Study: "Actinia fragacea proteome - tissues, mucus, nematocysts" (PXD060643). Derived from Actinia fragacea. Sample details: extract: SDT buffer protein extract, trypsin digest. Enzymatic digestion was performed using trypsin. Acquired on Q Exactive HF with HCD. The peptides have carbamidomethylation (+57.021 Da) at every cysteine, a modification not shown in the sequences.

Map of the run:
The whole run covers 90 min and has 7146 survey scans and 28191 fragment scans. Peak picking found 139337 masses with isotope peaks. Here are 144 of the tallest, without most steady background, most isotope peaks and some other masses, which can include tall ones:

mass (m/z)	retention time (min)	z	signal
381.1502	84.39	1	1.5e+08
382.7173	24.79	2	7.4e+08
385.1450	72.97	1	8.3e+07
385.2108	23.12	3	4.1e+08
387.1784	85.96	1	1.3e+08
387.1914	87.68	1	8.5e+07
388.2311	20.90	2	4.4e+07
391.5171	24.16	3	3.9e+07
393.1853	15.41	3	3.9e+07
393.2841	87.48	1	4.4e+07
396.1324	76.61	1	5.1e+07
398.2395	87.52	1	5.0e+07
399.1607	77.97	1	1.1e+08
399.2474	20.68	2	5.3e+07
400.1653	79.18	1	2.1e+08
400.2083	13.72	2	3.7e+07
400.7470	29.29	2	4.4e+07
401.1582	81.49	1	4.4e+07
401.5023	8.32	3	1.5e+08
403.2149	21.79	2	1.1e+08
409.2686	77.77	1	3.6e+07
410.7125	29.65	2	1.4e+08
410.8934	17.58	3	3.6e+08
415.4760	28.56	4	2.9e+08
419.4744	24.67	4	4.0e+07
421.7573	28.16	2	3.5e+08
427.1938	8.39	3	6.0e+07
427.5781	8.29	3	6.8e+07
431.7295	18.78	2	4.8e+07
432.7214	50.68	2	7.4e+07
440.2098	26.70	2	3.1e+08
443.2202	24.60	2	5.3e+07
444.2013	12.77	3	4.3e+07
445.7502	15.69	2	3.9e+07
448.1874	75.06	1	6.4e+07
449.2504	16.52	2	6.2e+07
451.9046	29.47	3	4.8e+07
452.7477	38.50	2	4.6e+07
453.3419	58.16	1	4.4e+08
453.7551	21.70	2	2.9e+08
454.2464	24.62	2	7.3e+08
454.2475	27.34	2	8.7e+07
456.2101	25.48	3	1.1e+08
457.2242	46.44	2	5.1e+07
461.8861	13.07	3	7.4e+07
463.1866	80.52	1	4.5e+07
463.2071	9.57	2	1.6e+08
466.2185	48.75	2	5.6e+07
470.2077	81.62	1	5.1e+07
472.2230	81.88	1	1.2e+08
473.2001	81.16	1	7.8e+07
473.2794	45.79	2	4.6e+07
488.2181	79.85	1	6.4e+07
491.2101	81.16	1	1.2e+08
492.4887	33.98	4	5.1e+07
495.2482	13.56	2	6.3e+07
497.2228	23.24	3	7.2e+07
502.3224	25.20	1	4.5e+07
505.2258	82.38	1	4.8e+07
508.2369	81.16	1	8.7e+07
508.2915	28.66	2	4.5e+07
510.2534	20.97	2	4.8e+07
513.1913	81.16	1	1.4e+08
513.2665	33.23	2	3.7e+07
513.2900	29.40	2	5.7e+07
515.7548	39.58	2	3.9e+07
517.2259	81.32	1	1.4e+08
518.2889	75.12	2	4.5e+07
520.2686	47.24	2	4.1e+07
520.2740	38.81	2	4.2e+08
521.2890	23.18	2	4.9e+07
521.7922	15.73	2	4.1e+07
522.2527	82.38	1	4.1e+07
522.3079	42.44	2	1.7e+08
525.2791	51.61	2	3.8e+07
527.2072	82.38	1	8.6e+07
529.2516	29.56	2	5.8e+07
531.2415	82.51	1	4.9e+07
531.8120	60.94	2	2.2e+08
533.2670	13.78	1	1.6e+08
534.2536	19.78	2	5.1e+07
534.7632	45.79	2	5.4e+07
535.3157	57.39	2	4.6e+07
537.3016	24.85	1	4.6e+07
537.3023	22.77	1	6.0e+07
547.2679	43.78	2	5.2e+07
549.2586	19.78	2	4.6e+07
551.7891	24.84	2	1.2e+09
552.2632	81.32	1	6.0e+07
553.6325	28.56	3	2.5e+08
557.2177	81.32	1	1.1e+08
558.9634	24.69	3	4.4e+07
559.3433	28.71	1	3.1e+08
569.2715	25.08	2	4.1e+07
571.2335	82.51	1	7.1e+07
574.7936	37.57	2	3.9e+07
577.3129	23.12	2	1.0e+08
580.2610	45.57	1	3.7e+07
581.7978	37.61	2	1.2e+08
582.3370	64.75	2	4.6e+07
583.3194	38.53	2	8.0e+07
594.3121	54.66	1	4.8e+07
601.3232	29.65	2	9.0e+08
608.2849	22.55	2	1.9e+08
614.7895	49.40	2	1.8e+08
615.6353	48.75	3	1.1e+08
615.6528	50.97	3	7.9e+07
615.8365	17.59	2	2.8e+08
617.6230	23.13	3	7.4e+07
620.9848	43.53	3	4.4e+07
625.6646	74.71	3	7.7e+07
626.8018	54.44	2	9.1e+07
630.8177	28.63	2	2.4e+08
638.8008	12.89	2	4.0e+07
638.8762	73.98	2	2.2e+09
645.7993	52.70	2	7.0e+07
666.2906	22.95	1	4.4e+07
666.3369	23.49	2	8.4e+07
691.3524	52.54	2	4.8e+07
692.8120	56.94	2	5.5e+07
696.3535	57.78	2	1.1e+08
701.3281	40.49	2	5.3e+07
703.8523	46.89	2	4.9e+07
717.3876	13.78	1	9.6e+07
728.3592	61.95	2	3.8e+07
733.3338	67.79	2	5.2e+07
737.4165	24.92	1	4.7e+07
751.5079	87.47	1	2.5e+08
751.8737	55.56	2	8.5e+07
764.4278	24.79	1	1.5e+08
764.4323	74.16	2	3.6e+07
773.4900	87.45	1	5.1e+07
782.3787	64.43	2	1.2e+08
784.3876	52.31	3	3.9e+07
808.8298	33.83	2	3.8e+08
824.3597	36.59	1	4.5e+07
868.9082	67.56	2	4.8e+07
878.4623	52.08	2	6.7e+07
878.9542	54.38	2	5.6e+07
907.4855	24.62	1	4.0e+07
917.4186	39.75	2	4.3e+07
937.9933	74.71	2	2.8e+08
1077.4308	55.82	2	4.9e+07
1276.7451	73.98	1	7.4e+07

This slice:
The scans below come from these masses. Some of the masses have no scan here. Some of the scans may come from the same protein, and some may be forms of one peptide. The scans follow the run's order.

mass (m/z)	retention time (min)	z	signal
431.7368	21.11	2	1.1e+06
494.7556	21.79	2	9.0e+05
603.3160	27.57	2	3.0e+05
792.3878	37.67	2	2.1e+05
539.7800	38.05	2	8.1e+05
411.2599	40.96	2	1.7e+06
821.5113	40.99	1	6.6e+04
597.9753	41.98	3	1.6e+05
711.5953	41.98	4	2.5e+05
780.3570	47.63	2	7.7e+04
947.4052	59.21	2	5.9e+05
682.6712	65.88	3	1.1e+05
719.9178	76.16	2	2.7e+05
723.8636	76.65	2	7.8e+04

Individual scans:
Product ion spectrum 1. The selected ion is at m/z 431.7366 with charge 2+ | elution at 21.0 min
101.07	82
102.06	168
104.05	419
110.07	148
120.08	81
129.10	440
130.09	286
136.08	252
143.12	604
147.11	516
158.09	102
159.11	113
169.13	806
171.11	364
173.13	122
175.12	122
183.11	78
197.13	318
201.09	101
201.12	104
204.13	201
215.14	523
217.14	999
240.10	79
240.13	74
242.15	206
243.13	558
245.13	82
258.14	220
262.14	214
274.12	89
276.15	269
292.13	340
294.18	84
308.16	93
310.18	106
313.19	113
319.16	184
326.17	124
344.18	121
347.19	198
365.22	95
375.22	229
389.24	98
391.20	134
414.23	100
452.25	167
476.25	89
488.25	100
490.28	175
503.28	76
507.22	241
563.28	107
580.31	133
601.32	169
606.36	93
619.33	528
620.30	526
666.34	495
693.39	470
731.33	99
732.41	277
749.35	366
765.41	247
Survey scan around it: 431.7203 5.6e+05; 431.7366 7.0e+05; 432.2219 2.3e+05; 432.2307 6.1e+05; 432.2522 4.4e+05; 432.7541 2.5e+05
Identified fragments:
m/z 101.07: immonium Q
m/z 129.10: y1-H2O
m/z 130.09: y1-NH3
m/z 136.08: immonium Y
m/z 147.11: y1
m/z 169.13: a2
m/z 197.13: b2
m/z 262.14: y2
m/z 375.22: y3
m/z 391.20: internal-VYQ
m/z 488.25: b4
m/z 503.28: y4
m/z 666.34: y5
m/z 765.41: y6
Possible sequences:
#1 PVYQIDK 99%
From: Uncharacterized protein LOC116301600 isoform X1 (LOC116301600, A0A6P8III6, Actinia tenebrosa)

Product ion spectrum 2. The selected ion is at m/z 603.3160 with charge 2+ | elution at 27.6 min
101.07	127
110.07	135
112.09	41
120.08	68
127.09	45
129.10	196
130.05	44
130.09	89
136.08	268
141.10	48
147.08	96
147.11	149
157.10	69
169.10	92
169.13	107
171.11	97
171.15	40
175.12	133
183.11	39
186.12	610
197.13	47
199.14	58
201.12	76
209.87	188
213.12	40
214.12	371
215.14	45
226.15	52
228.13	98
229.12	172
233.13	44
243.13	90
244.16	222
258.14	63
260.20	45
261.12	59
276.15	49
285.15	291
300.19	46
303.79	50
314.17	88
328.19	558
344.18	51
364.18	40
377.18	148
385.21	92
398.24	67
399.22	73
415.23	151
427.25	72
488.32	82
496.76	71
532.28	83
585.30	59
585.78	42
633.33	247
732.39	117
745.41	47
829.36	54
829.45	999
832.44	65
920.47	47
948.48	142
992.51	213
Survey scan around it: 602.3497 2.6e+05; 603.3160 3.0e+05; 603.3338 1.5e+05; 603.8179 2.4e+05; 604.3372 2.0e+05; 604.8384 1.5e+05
Identified fragments:
m/z 112.09: immonium R-NH3
m/z 129.10: internal-GV-CO
m/z 136.08: immonium Y
m/z 157.10: internal-GV
m/z 169.13: internal-PV-CO
m/z 175.12: y1
m/z 183.11: internal-VT-H2O
m/z 186.12: a2
m/z 197.13: internal-PV
m/z 201.12: internal-VT
m/z 214.12: b2
m/z 233.13: internal-YP-CO
m/z 258.14: internal-VTG
m/z 261.12: internal-YP
m/z 377.18: b3
m/z 415.23: y9++
m/z 496.76: y10++
m/z 532.28: y6
m/z 633.33: y7
m/z 732.39: y8
m/z 829.45: y9
m/z 992.51: y10
Possible sequences:
#1 NVYPVTGSGVGR 99%
From: Uncharacterized protein LOC116297793 (LOC116297793, A0A6P8IB26, Actinia tenebrosa)

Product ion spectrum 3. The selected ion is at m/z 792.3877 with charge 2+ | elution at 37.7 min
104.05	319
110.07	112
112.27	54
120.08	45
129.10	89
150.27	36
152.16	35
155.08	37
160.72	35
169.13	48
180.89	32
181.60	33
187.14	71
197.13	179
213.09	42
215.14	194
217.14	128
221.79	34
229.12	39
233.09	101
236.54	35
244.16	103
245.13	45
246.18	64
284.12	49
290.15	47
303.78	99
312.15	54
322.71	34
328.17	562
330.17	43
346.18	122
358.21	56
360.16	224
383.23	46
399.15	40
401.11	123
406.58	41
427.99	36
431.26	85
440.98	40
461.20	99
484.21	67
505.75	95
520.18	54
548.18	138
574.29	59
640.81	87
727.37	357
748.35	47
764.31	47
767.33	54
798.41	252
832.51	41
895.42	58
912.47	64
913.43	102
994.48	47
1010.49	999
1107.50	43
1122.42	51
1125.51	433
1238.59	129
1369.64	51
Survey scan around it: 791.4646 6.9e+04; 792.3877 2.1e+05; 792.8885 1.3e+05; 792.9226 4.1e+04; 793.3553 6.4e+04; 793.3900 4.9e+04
Identified fragments:
m/z 104.05: immonium M
m/z 129.10: y1-H2O
m/z 187.14: a2
m/z 197.13: b2-H2O
m/z 213.09: internal-DP
m/z 215.14: b2
m/z 217.14: internal-MI-CO
m/z 229.12: internal-ID
m/z 233.09: internal-TM
m/z 244.16: y2
m/z 245.13: internal-MI
m/z 284.12: internal-PDA
m/z 328.17: b3-H2O
m/z 346.18: b3
m/z 358.21: y3
m/z 360.16: internal-MID
m/z 399.15: internal-DPDA
m/z 461.20: internal-TMID
m/z 484.21: internal-PSNAN
m/z 505.75: y10++
m/z 574.29: b5
m/z 727.37: y7
m/z 798.41: y8
m/z 895.42: y9-H2O
m/z 913.43: y9
m/z 1010.49: y10
m/z 1107.50: y11-H2O
m/z 1125.51: y11
m/z 1238.59: y12
m/z 1369.64: y13
Possible sequences:
#1 LTMIDPDAPSNANPK 99%
From: Protein D2-like (LOC116291164, A0A6P8HEJ6, Actinia tenebrosa)

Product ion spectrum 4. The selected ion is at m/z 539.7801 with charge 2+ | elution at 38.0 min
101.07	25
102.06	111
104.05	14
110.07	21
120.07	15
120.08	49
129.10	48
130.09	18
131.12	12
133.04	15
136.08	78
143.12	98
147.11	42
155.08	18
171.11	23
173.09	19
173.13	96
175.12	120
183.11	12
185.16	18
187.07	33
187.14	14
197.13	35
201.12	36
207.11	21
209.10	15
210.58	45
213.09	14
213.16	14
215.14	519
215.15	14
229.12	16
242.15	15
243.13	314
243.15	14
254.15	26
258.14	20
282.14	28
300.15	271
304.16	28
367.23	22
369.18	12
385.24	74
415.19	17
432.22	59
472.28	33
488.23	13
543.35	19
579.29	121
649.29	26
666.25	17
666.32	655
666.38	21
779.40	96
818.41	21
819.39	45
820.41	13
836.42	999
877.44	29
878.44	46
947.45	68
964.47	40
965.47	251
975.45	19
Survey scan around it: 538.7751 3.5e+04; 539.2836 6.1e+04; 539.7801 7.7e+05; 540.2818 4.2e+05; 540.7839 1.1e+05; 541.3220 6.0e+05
Identified fragments:
m/z 101.07: immonium Q
m/z 102.06: immonium E
m/z 120.08: immonium F
m/z 143.12: internal-GI-CO
m/z 171.11: internal-GI
m/z 173.13: internal-IS-CO
m/z 175.12: y1
m/z 183.11: internal-IS-H2O
m/z 187.07: internal-EG
m/z 201.12: internal-IS
m/z 215.14: a2
m/z 243.13: b2
m/z 258.14: internal-GIS
m/z 282.14: b3-H2O
m/z 300.15: b3
m/z 304.16: y2
m/z 415.19: y3-NH3
m/z 432.22: y3
m/z 579.29: y4
m/z 649.29: y5-NH3
m/z 666.32: y5
m/z 779.40: y6
m/z 818.41: y7-H2O
m/z 819.39: y7-NH3
m/z 836.42: y7
m/z 947.45: y8-H2O
m/z 965.47: y8
Possible sequences:
#1 LEGISFQER 99%
From: Protein D2-like (LOC116291164, A0A6P8HEJ6, Actinia tenebrosa)

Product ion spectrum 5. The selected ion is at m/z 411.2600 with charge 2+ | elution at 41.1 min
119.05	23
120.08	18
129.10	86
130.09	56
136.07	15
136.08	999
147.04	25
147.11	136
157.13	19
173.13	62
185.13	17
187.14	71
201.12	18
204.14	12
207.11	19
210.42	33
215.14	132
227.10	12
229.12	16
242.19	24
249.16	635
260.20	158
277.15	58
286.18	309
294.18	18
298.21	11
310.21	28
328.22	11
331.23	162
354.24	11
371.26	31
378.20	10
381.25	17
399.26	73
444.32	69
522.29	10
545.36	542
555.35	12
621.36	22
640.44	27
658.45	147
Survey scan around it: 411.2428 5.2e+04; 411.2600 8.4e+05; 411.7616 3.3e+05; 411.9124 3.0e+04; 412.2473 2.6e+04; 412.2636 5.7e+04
Identified fragments:
m/z 129.10: y1-H2O
m/z 130.09: y1-NH3
m/z 136.08: immonium Y
m/z 147.11: y1
m/z 157.13: internal-LA-CO
m/z 185.13: internal-LA
m/z 187.14: internal-IT-CO
m/z 215.14: internal-IT
m/z 242.19: y2-H2O
m/z 249.16: a2
m/z 260.20: y2
m/z 277.15: b2
m/z 286.18: internal-TLA
m/z 298.21: internal-LAL
m/z 310.21: internal-ITL-H2O
m/z 328.22: internal-ITL
m/z 331.23: y3
m/z 378.20: b3
m/z 399.26: internal-ITLA
m/z 444.32: y4
m/z 545.36: y5
m/z 640.44: y6-H2O
m/z 658.45: y6
Possible sequences:
#1 YITLALK 99%
From: Protein D2-like (LOC116291164, A0A6P8HEJ6, Actinia tenebrosa)

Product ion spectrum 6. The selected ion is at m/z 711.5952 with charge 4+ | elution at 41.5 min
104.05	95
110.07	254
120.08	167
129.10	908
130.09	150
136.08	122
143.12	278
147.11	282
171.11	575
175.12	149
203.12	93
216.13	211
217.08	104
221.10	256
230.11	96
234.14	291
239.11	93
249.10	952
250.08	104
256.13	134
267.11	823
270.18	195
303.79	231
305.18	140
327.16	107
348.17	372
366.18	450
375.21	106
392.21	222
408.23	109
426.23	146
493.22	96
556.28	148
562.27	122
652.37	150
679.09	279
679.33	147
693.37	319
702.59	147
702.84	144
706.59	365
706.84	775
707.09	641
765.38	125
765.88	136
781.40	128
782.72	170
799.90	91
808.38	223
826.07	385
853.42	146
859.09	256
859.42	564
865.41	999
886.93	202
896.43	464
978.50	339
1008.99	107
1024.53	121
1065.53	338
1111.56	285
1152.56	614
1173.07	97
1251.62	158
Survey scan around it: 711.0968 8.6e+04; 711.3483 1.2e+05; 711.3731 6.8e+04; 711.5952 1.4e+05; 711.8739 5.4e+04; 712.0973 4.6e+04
Identified fragments:
m/z 104.05: immonium M
m/z 110.07: immonium H
m/z 120.08: immonium F
m/z 129.10: y1-H2O
m/z 130.09: y1-NH3
m/z 136.08: immonium Y
m/z 147.11: y1
m/z 216.13: a2
m/z 234.14: y2
m/z 256.13: internal-PSA
m/z 305.18: y3
m/z 392.21: y4
m/z 706.84: prec-H2O++++
m/z 707.09: prec-NH3++++
m/z 1152.56: y20++
m/z 1251.62: y12
Possible sequences:
#1 KDGTHYTM[Oxidation]TQKHFLYDPSANVSASK selected as M+1 65%
#2 KDGTHYTMTQKH[Oxidation]FLYDPSANVSASK selected as M+1 10%
#3 KDGTH[Oxidation]YTMTQKHFLYDPSANVSASK selected as M+1 10%
Localization is not certain.
From: Aminopeptidase (LOC116295370, A0A6P8I2F1, Actinia tenebrosa)

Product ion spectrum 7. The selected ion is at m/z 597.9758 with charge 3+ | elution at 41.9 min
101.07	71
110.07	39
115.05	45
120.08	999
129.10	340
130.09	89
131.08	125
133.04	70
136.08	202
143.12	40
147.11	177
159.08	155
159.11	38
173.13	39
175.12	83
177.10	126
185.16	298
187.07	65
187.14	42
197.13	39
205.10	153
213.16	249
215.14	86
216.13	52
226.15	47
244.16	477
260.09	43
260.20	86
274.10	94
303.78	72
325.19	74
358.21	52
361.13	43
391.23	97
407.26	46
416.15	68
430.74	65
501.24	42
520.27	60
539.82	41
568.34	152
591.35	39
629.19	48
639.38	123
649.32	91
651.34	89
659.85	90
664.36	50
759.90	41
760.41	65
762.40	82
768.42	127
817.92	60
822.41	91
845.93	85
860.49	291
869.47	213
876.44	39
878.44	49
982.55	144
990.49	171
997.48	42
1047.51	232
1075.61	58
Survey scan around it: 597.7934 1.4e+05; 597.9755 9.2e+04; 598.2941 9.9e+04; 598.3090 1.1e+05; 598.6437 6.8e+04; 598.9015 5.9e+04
Identified fragments:
m/z 101.07: immonium Q
m/z 120.08: immonium F
m/z 129.10: y1-H2O
m/z 130.09: y1-NH3
m/z 131.08: a2
m/z 147.11: y1
m/z 159.08: b2
m/z 260.09: internal-GDS
m/z 260.20: y2
m/z 274.10: b3
m/z 361.13: b4
m/z 407.26: y3
m/z 430.74: y7++
m/z 651.34: y11-NH3++
m/z 659.85: y11++
m/z 664.36: y5
m/z 759.90: y13++
m/z 760.41: y13++ 13C
m/z 845.93: y15++
m/z 860.49: y7
m/z 1075.61: y9
Possible sequences:
#1 TGDSIQDSKPVEQFLK 99%
From: Uncharacterized protein LOC116297793 (LOC116297793, A0A6P8IB26, Actinia tenebrosa)
Likely interfering peptide: FGGGNLEEFPK/2 at m/z 597.79, with b2 205.10, y2 244.16, y3 391.23, y4 520.27, y5 649.32, y6 762.40, y7 876.44, y9 990.49, y10 1047.51

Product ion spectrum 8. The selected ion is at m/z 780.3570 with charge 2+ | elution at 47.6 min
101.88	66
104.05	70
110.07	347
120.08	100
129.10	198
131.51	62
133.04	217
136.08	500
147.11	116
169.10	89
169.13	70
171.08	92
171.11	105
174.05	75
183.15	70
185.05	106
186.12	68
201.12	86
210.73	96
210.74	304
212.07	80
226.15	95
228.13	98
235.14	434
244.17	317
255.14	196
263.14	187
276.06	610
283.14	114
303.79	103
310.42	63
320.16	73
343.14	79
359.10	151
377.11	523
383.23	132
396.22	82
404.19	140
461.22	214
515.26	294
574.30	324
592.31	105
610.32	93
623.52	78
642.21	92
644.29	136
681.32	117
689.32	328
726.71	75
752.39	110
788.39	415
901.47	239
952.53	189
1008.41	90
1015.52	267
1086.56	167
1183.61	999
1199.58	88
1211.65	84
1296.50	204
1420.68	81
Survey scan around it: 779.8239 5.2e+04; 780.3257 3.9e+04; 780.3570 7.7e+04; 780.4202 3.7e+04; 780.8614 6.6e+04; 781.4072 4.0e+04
Identified fragments:
m/z 129.10: y1-H2O
m/z 133.04: a1
m/z 147.11: y1
m/z 169.10: internal-PA
m/z 171.11: internal-LG
m/z 226.15: y2-H2O
m/z 228.13: internal-NL
m/z 244.17: y2
m/z 276.06: b2
m/z 283.14: internal-PAN
m/z 359.10: b3-H2O
m/z 377.11: b3
m/z 396.22: internal-PANL
m/z 404.19: y3
m/z 461.22: y4
m/z 574.30: y5
m/z 592.31: y11++
m/z 610.32: internal-PANLVD
m/z 642.21: b6-NH3
m/z 689.32: y6
m/z 788.39: y7
m/z 901.47: y8
m/z 1015.52: y9
m/z 1086.56: y10
m/z 1183.61: y11
Possible sequences:
#1 CDTPANLVDLGCPK 90%
From: Integrin beta (LOC116295643, A0A6P8I3A9, Actinia tenebrosa)

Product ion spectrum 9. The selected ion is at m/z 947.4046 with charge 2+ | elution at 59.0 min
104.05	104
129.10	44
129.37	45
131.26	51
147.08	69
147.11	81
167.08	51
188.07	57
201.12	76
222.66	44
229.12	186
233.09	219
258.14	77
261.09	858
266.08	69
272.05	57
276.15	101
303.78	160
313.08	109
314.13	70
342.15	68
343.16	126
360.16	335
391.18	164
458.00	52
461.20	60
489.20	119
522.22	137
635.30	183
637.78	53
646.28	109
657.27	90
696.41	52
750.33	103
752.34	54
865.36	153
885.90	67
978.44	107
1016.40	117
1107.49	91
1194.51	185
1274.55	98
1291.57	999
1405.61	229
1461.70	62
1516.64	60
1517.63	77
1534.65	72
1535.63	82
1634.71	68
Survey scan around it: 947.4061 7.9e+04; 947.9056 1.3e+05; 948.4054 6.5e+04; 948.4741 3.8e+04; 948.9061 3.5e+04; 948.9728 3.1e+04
Identified fragments:
m/z 104.05: immonium M
m/z 129.10: y1-H2O
m/z 147.11: y1
m/z 201.12: internal-EV-CO
m/z 229.12: internal-EV
m/z 233.09: a2
m/z 258.14: y2-H2O
m/z 261.09: b2
m/z 276.15: y2
m/z 314.13: internal-PSE
m/z 342.15: b3-H2O
m/z 343.16: internal-VEN
m/z 360.16: b3
m/z 391.18: y3
m/z 461.20: a4
m/z 489.20: b4
m/z 522.22: y4
m/z 635.30: y5
m/z 646.28: y11++
m/z 657.27: internal-PSELDD
m/z 750.33: y6
m/z 865.36: y7
m/z 978.44: y8
m/z 1107.49: y9
m/z 1194.51: y10
m/z 1274.55: y11-NH3
m/z 1291.57: y11
m/z 1405.61: y12
m/z 1516.64: y13-H2O
m/z 1517.63: y13-NH3
m/z 1534.65: y13
Possible sequences:
#1 MEVENPSELDDLMDEK 99%
From: Glycine cleavage system H protein (LOC116300604, A0A6P8IEL1, Actinia tenebrosa)

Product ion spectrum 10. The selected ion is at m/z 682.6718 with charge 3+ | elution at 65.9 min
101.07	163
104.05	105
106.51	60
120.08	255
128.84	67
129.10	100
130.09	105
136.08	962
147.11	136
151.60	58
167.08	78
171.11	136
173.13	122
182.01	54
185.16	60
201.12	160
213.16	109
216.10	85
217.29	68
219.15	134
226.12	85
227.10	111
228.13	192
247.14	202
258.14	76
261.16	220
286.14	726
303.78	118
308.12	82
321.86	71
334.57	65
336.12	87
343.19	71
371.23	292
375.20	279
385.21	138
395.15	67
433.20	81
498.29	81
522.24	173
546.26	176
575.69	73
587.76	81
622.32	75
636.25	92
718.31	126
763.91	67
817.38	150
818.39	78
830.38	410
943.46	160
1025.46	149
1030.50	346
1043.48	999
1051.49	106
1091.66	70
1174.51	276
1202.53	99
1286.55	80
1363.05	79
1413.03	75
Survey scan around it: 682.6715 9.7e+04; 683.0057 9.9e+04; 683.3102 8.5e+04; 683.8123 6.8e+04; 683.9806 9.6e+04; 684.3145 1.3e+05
Identified fragments:
m/z 101.07: immonium Q
m/z 104.05: immonium M
m/z 120.08: immonium F
m/z 129.10: y1-H2O
m/z 130.09: y1-NH3
m/z 147.11: y1
m/z 171.11: b2
m/z 258.14: a3
m/z 286.14: b3
m/z 375.20: internal-FVQ
m/z 385.21: internal-GDIV
m/z 498.29: b5
m/z 522.24: y9++
m/z 546.26: y4
m/z 587.76: y10++
m/z 718.31: y6
m/z 817.38: y7
m/z 1025.46: y9-H2O
m/z 1043.48: y9
m/z 1174.51: y10
Possible sequences:
#1 LGDIVFVQMPEVGDHFDK 99%
From: Glycine cleavage system H protein (LOC116300604, A0A6P8IEL1, Actinia tenebrosa)

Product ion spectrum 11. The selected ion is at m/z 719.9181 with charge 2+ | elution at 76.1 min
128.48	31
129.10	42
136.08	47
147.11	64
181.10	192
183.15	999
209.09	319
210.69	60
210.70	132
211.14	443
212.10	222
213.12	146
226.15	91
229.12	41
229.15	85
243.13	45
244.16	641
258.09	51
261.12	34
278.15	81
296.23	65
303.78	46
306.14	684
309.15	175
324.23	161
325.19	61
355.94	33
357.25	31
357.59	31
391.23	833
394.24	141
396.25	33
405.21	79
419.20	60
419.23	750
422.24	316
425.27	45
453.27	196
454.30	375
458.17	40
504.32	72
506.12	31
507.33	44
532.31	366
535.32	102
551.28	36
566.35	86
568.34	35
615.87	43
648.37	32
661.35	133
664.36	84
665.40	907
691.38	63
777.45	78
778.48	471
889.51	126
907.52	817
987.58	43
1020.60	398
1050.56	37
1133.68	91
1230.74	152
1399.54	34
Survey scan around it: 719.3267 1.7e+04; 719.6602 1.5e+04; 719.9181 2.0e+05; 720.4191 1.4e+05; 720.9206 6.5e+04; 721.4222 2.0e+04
Identified fragments:
m/z 129.10: y1-H2O
m/z 147.11: y1
m/z 181.10: a2
m/z 183.15: internal-PL-CO
m/z 209.09: b2
m/z 211.14: internal-PL
m/z 212.10: internal-PN
m/z 226.15: y2-H2O
m/z 243.13: internal-LE
m/z 244.16: y2
m/z 278.15: a3
m/z 306.14: b3
m/z 309.15: internal-PNP
m/z 324.23: internal-PLL
m/z 325.19: internal-LPN
m/z 357.25: y3
m/z 391.23: a4
m/z 419.23: b4
m/z 422.24: internal-LPNP
m/z 453.27: internal-PLLE
m/z 454.30: y4
m/z 504.32: a5
m/z 532.31: b5
m/z 566.35: internal-PLLEL
m/z 568.34: y5
m/z 615.87: y11++
m/z 648.37: y6-NH3
m/z 661.35: b6
m/z 665.40: y6
m/z 778.48: y7
m/z 889.51: y8-H2O
m/z 907.52: y8
m/z 1020.60: y9
m/z 1133.68: y10
m/z 1230.74: y11
Possible sequences:
#1 [Gln->pyro-Glu]-QPPLLELPNPLPK 99%
From: Beta-lactamase-like 1 (LOC116296668, A0A6P8HVZ4, Actinia tenebrosa)

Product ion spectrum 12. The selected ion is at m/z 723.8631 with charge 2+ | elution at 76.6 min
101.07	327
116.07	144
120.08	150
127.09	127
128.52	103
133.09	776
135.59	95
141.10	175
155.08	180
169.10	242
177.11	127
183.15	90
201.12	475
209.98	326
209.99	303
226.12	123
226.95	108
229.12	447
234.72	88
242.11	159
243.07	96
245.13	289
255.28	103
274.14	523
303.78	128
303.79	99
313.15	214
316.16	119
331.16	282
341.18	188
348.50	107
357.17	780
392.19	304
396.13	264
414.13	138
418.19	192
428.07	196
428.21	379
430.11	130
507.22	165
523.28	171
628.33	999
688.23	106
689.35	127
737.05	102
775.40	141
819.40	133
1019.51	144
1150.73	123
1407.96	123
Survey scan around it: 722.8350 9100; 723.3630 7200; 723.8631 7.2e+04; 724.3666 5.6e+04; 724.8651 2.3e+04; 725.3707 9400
Identified fragments:
m/z 101.07: immonium Q
m/z 120.08: immonium F
m/z 127.09: internal-GP-CO
m/z 141.10: internal-AP-CO
m/z 155.08: internal-GP
m/z 169.10: internal-AP
m/z 201.12: a2
m/z 226.12: internal-GPA
m/z 229.12: b2
m/z 242.11: internal-SGP
m/z 245.13: internal-PF
m/z 274.14: y3
m/z 313.15: y4-H2O
m/z 316.16: internal-APF
m/z 331.16: y4
m/z 357.17: b3
m/z 392.19: internal-PFF
m/z 418.19: y5
m/z 428.21: b4
m/z 523.28: internal-PLSGPA
m/z 628.33: y7
m/z 775.40: y8
m/z 819.40: b7
m/z 1019.51: y10
Possible sequences:
#1 DIQAPFFPLSGPAS 99%
From: Uncharacterized protein LOC116300680 isoform X1 (LOC116300680, A0A6P8IFD1, Actinia tenebrosa)

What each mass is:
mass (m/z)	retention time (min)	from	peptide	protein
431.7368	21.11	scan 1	PVYQIDK	Uncharacterized protein LOC116301600 isoform X1 (A0A6P8III6)
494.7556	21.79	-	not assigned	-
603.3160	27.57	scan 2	NVYPVTGSGVGR	Uncharacterized protein LOC116297793 (A0A6P8IB26)
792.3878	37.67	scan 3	LTMIDPDAPSNANPK	Protein D2-like (A0A6P8HEJ6)
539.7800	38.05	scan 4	LEGISFQER	Protein D2-like (A0A6P8HEJ6)
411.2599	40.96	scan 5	YITLALK	Protein D2-like (A0A6P8HEJ6)
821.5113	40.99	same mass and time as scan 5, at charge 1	YITLALK	Protein D2-like (A0A6P8HEJ6)
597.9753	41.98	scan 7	TGDSIQDSKPVEQFLK	Uncharacterized protein LOC116297793 (A0A6P8IB26)
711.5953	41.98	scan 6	KDGTHYTM[Oxidation]TQKHFLYDPSANVSASK selected as M+1 (site uncertain)	Aminopeptidase (A0A6P8I2F1)
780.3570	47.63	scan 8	CDTPANLVDLGCPK	Integrin beta (A0A6P8I3A9)
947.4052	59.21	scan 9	MEVENPSELDDLMDEK	Glycine cleavage system H protein (A0A6P8IEL1)
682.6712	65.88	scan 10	LGDIVFVQMPEVGDHFDK	Glycine cleavage system H protein (A0A6P8IEL1)
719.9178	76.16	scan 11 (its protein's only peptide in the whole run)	[Gln->pyro-Glu]-QPPLLELPNPLPK	Beta-lactamase-like 1 (A0A6P8HVZ4) (rests on one peptide)
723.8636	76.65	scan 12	DIQAPFFPLSGPAS	Uncharacterized protein LOC116300680 isoform X1 (A0A6P8IFD1)

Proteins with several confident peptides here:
- Scans 2 and 7: 2 peptides of Uncharacterized protein LOC116297793 (LOC116297793, A0A6P8IB26, Actinia tenebrosa). These scans cover residues 47-62 and 194-205 of its 865 residues.
- Scans 3, 4 and 5: 3 peptides of Protein D2-like (LOC116291164, A0A6P8HEJ6, Actinia tenebrosa). These scans cover residues 84-98, 143-149 and 154-162 of its 189 residues.
- Scans 9 and 10: 2 peptides of Glycine cleavage system H protein (LOC116300604, A0A6P8IEL1, Actinia tenebrosa). These scans cover residues 73-90 and 141-156 of its 167 residues.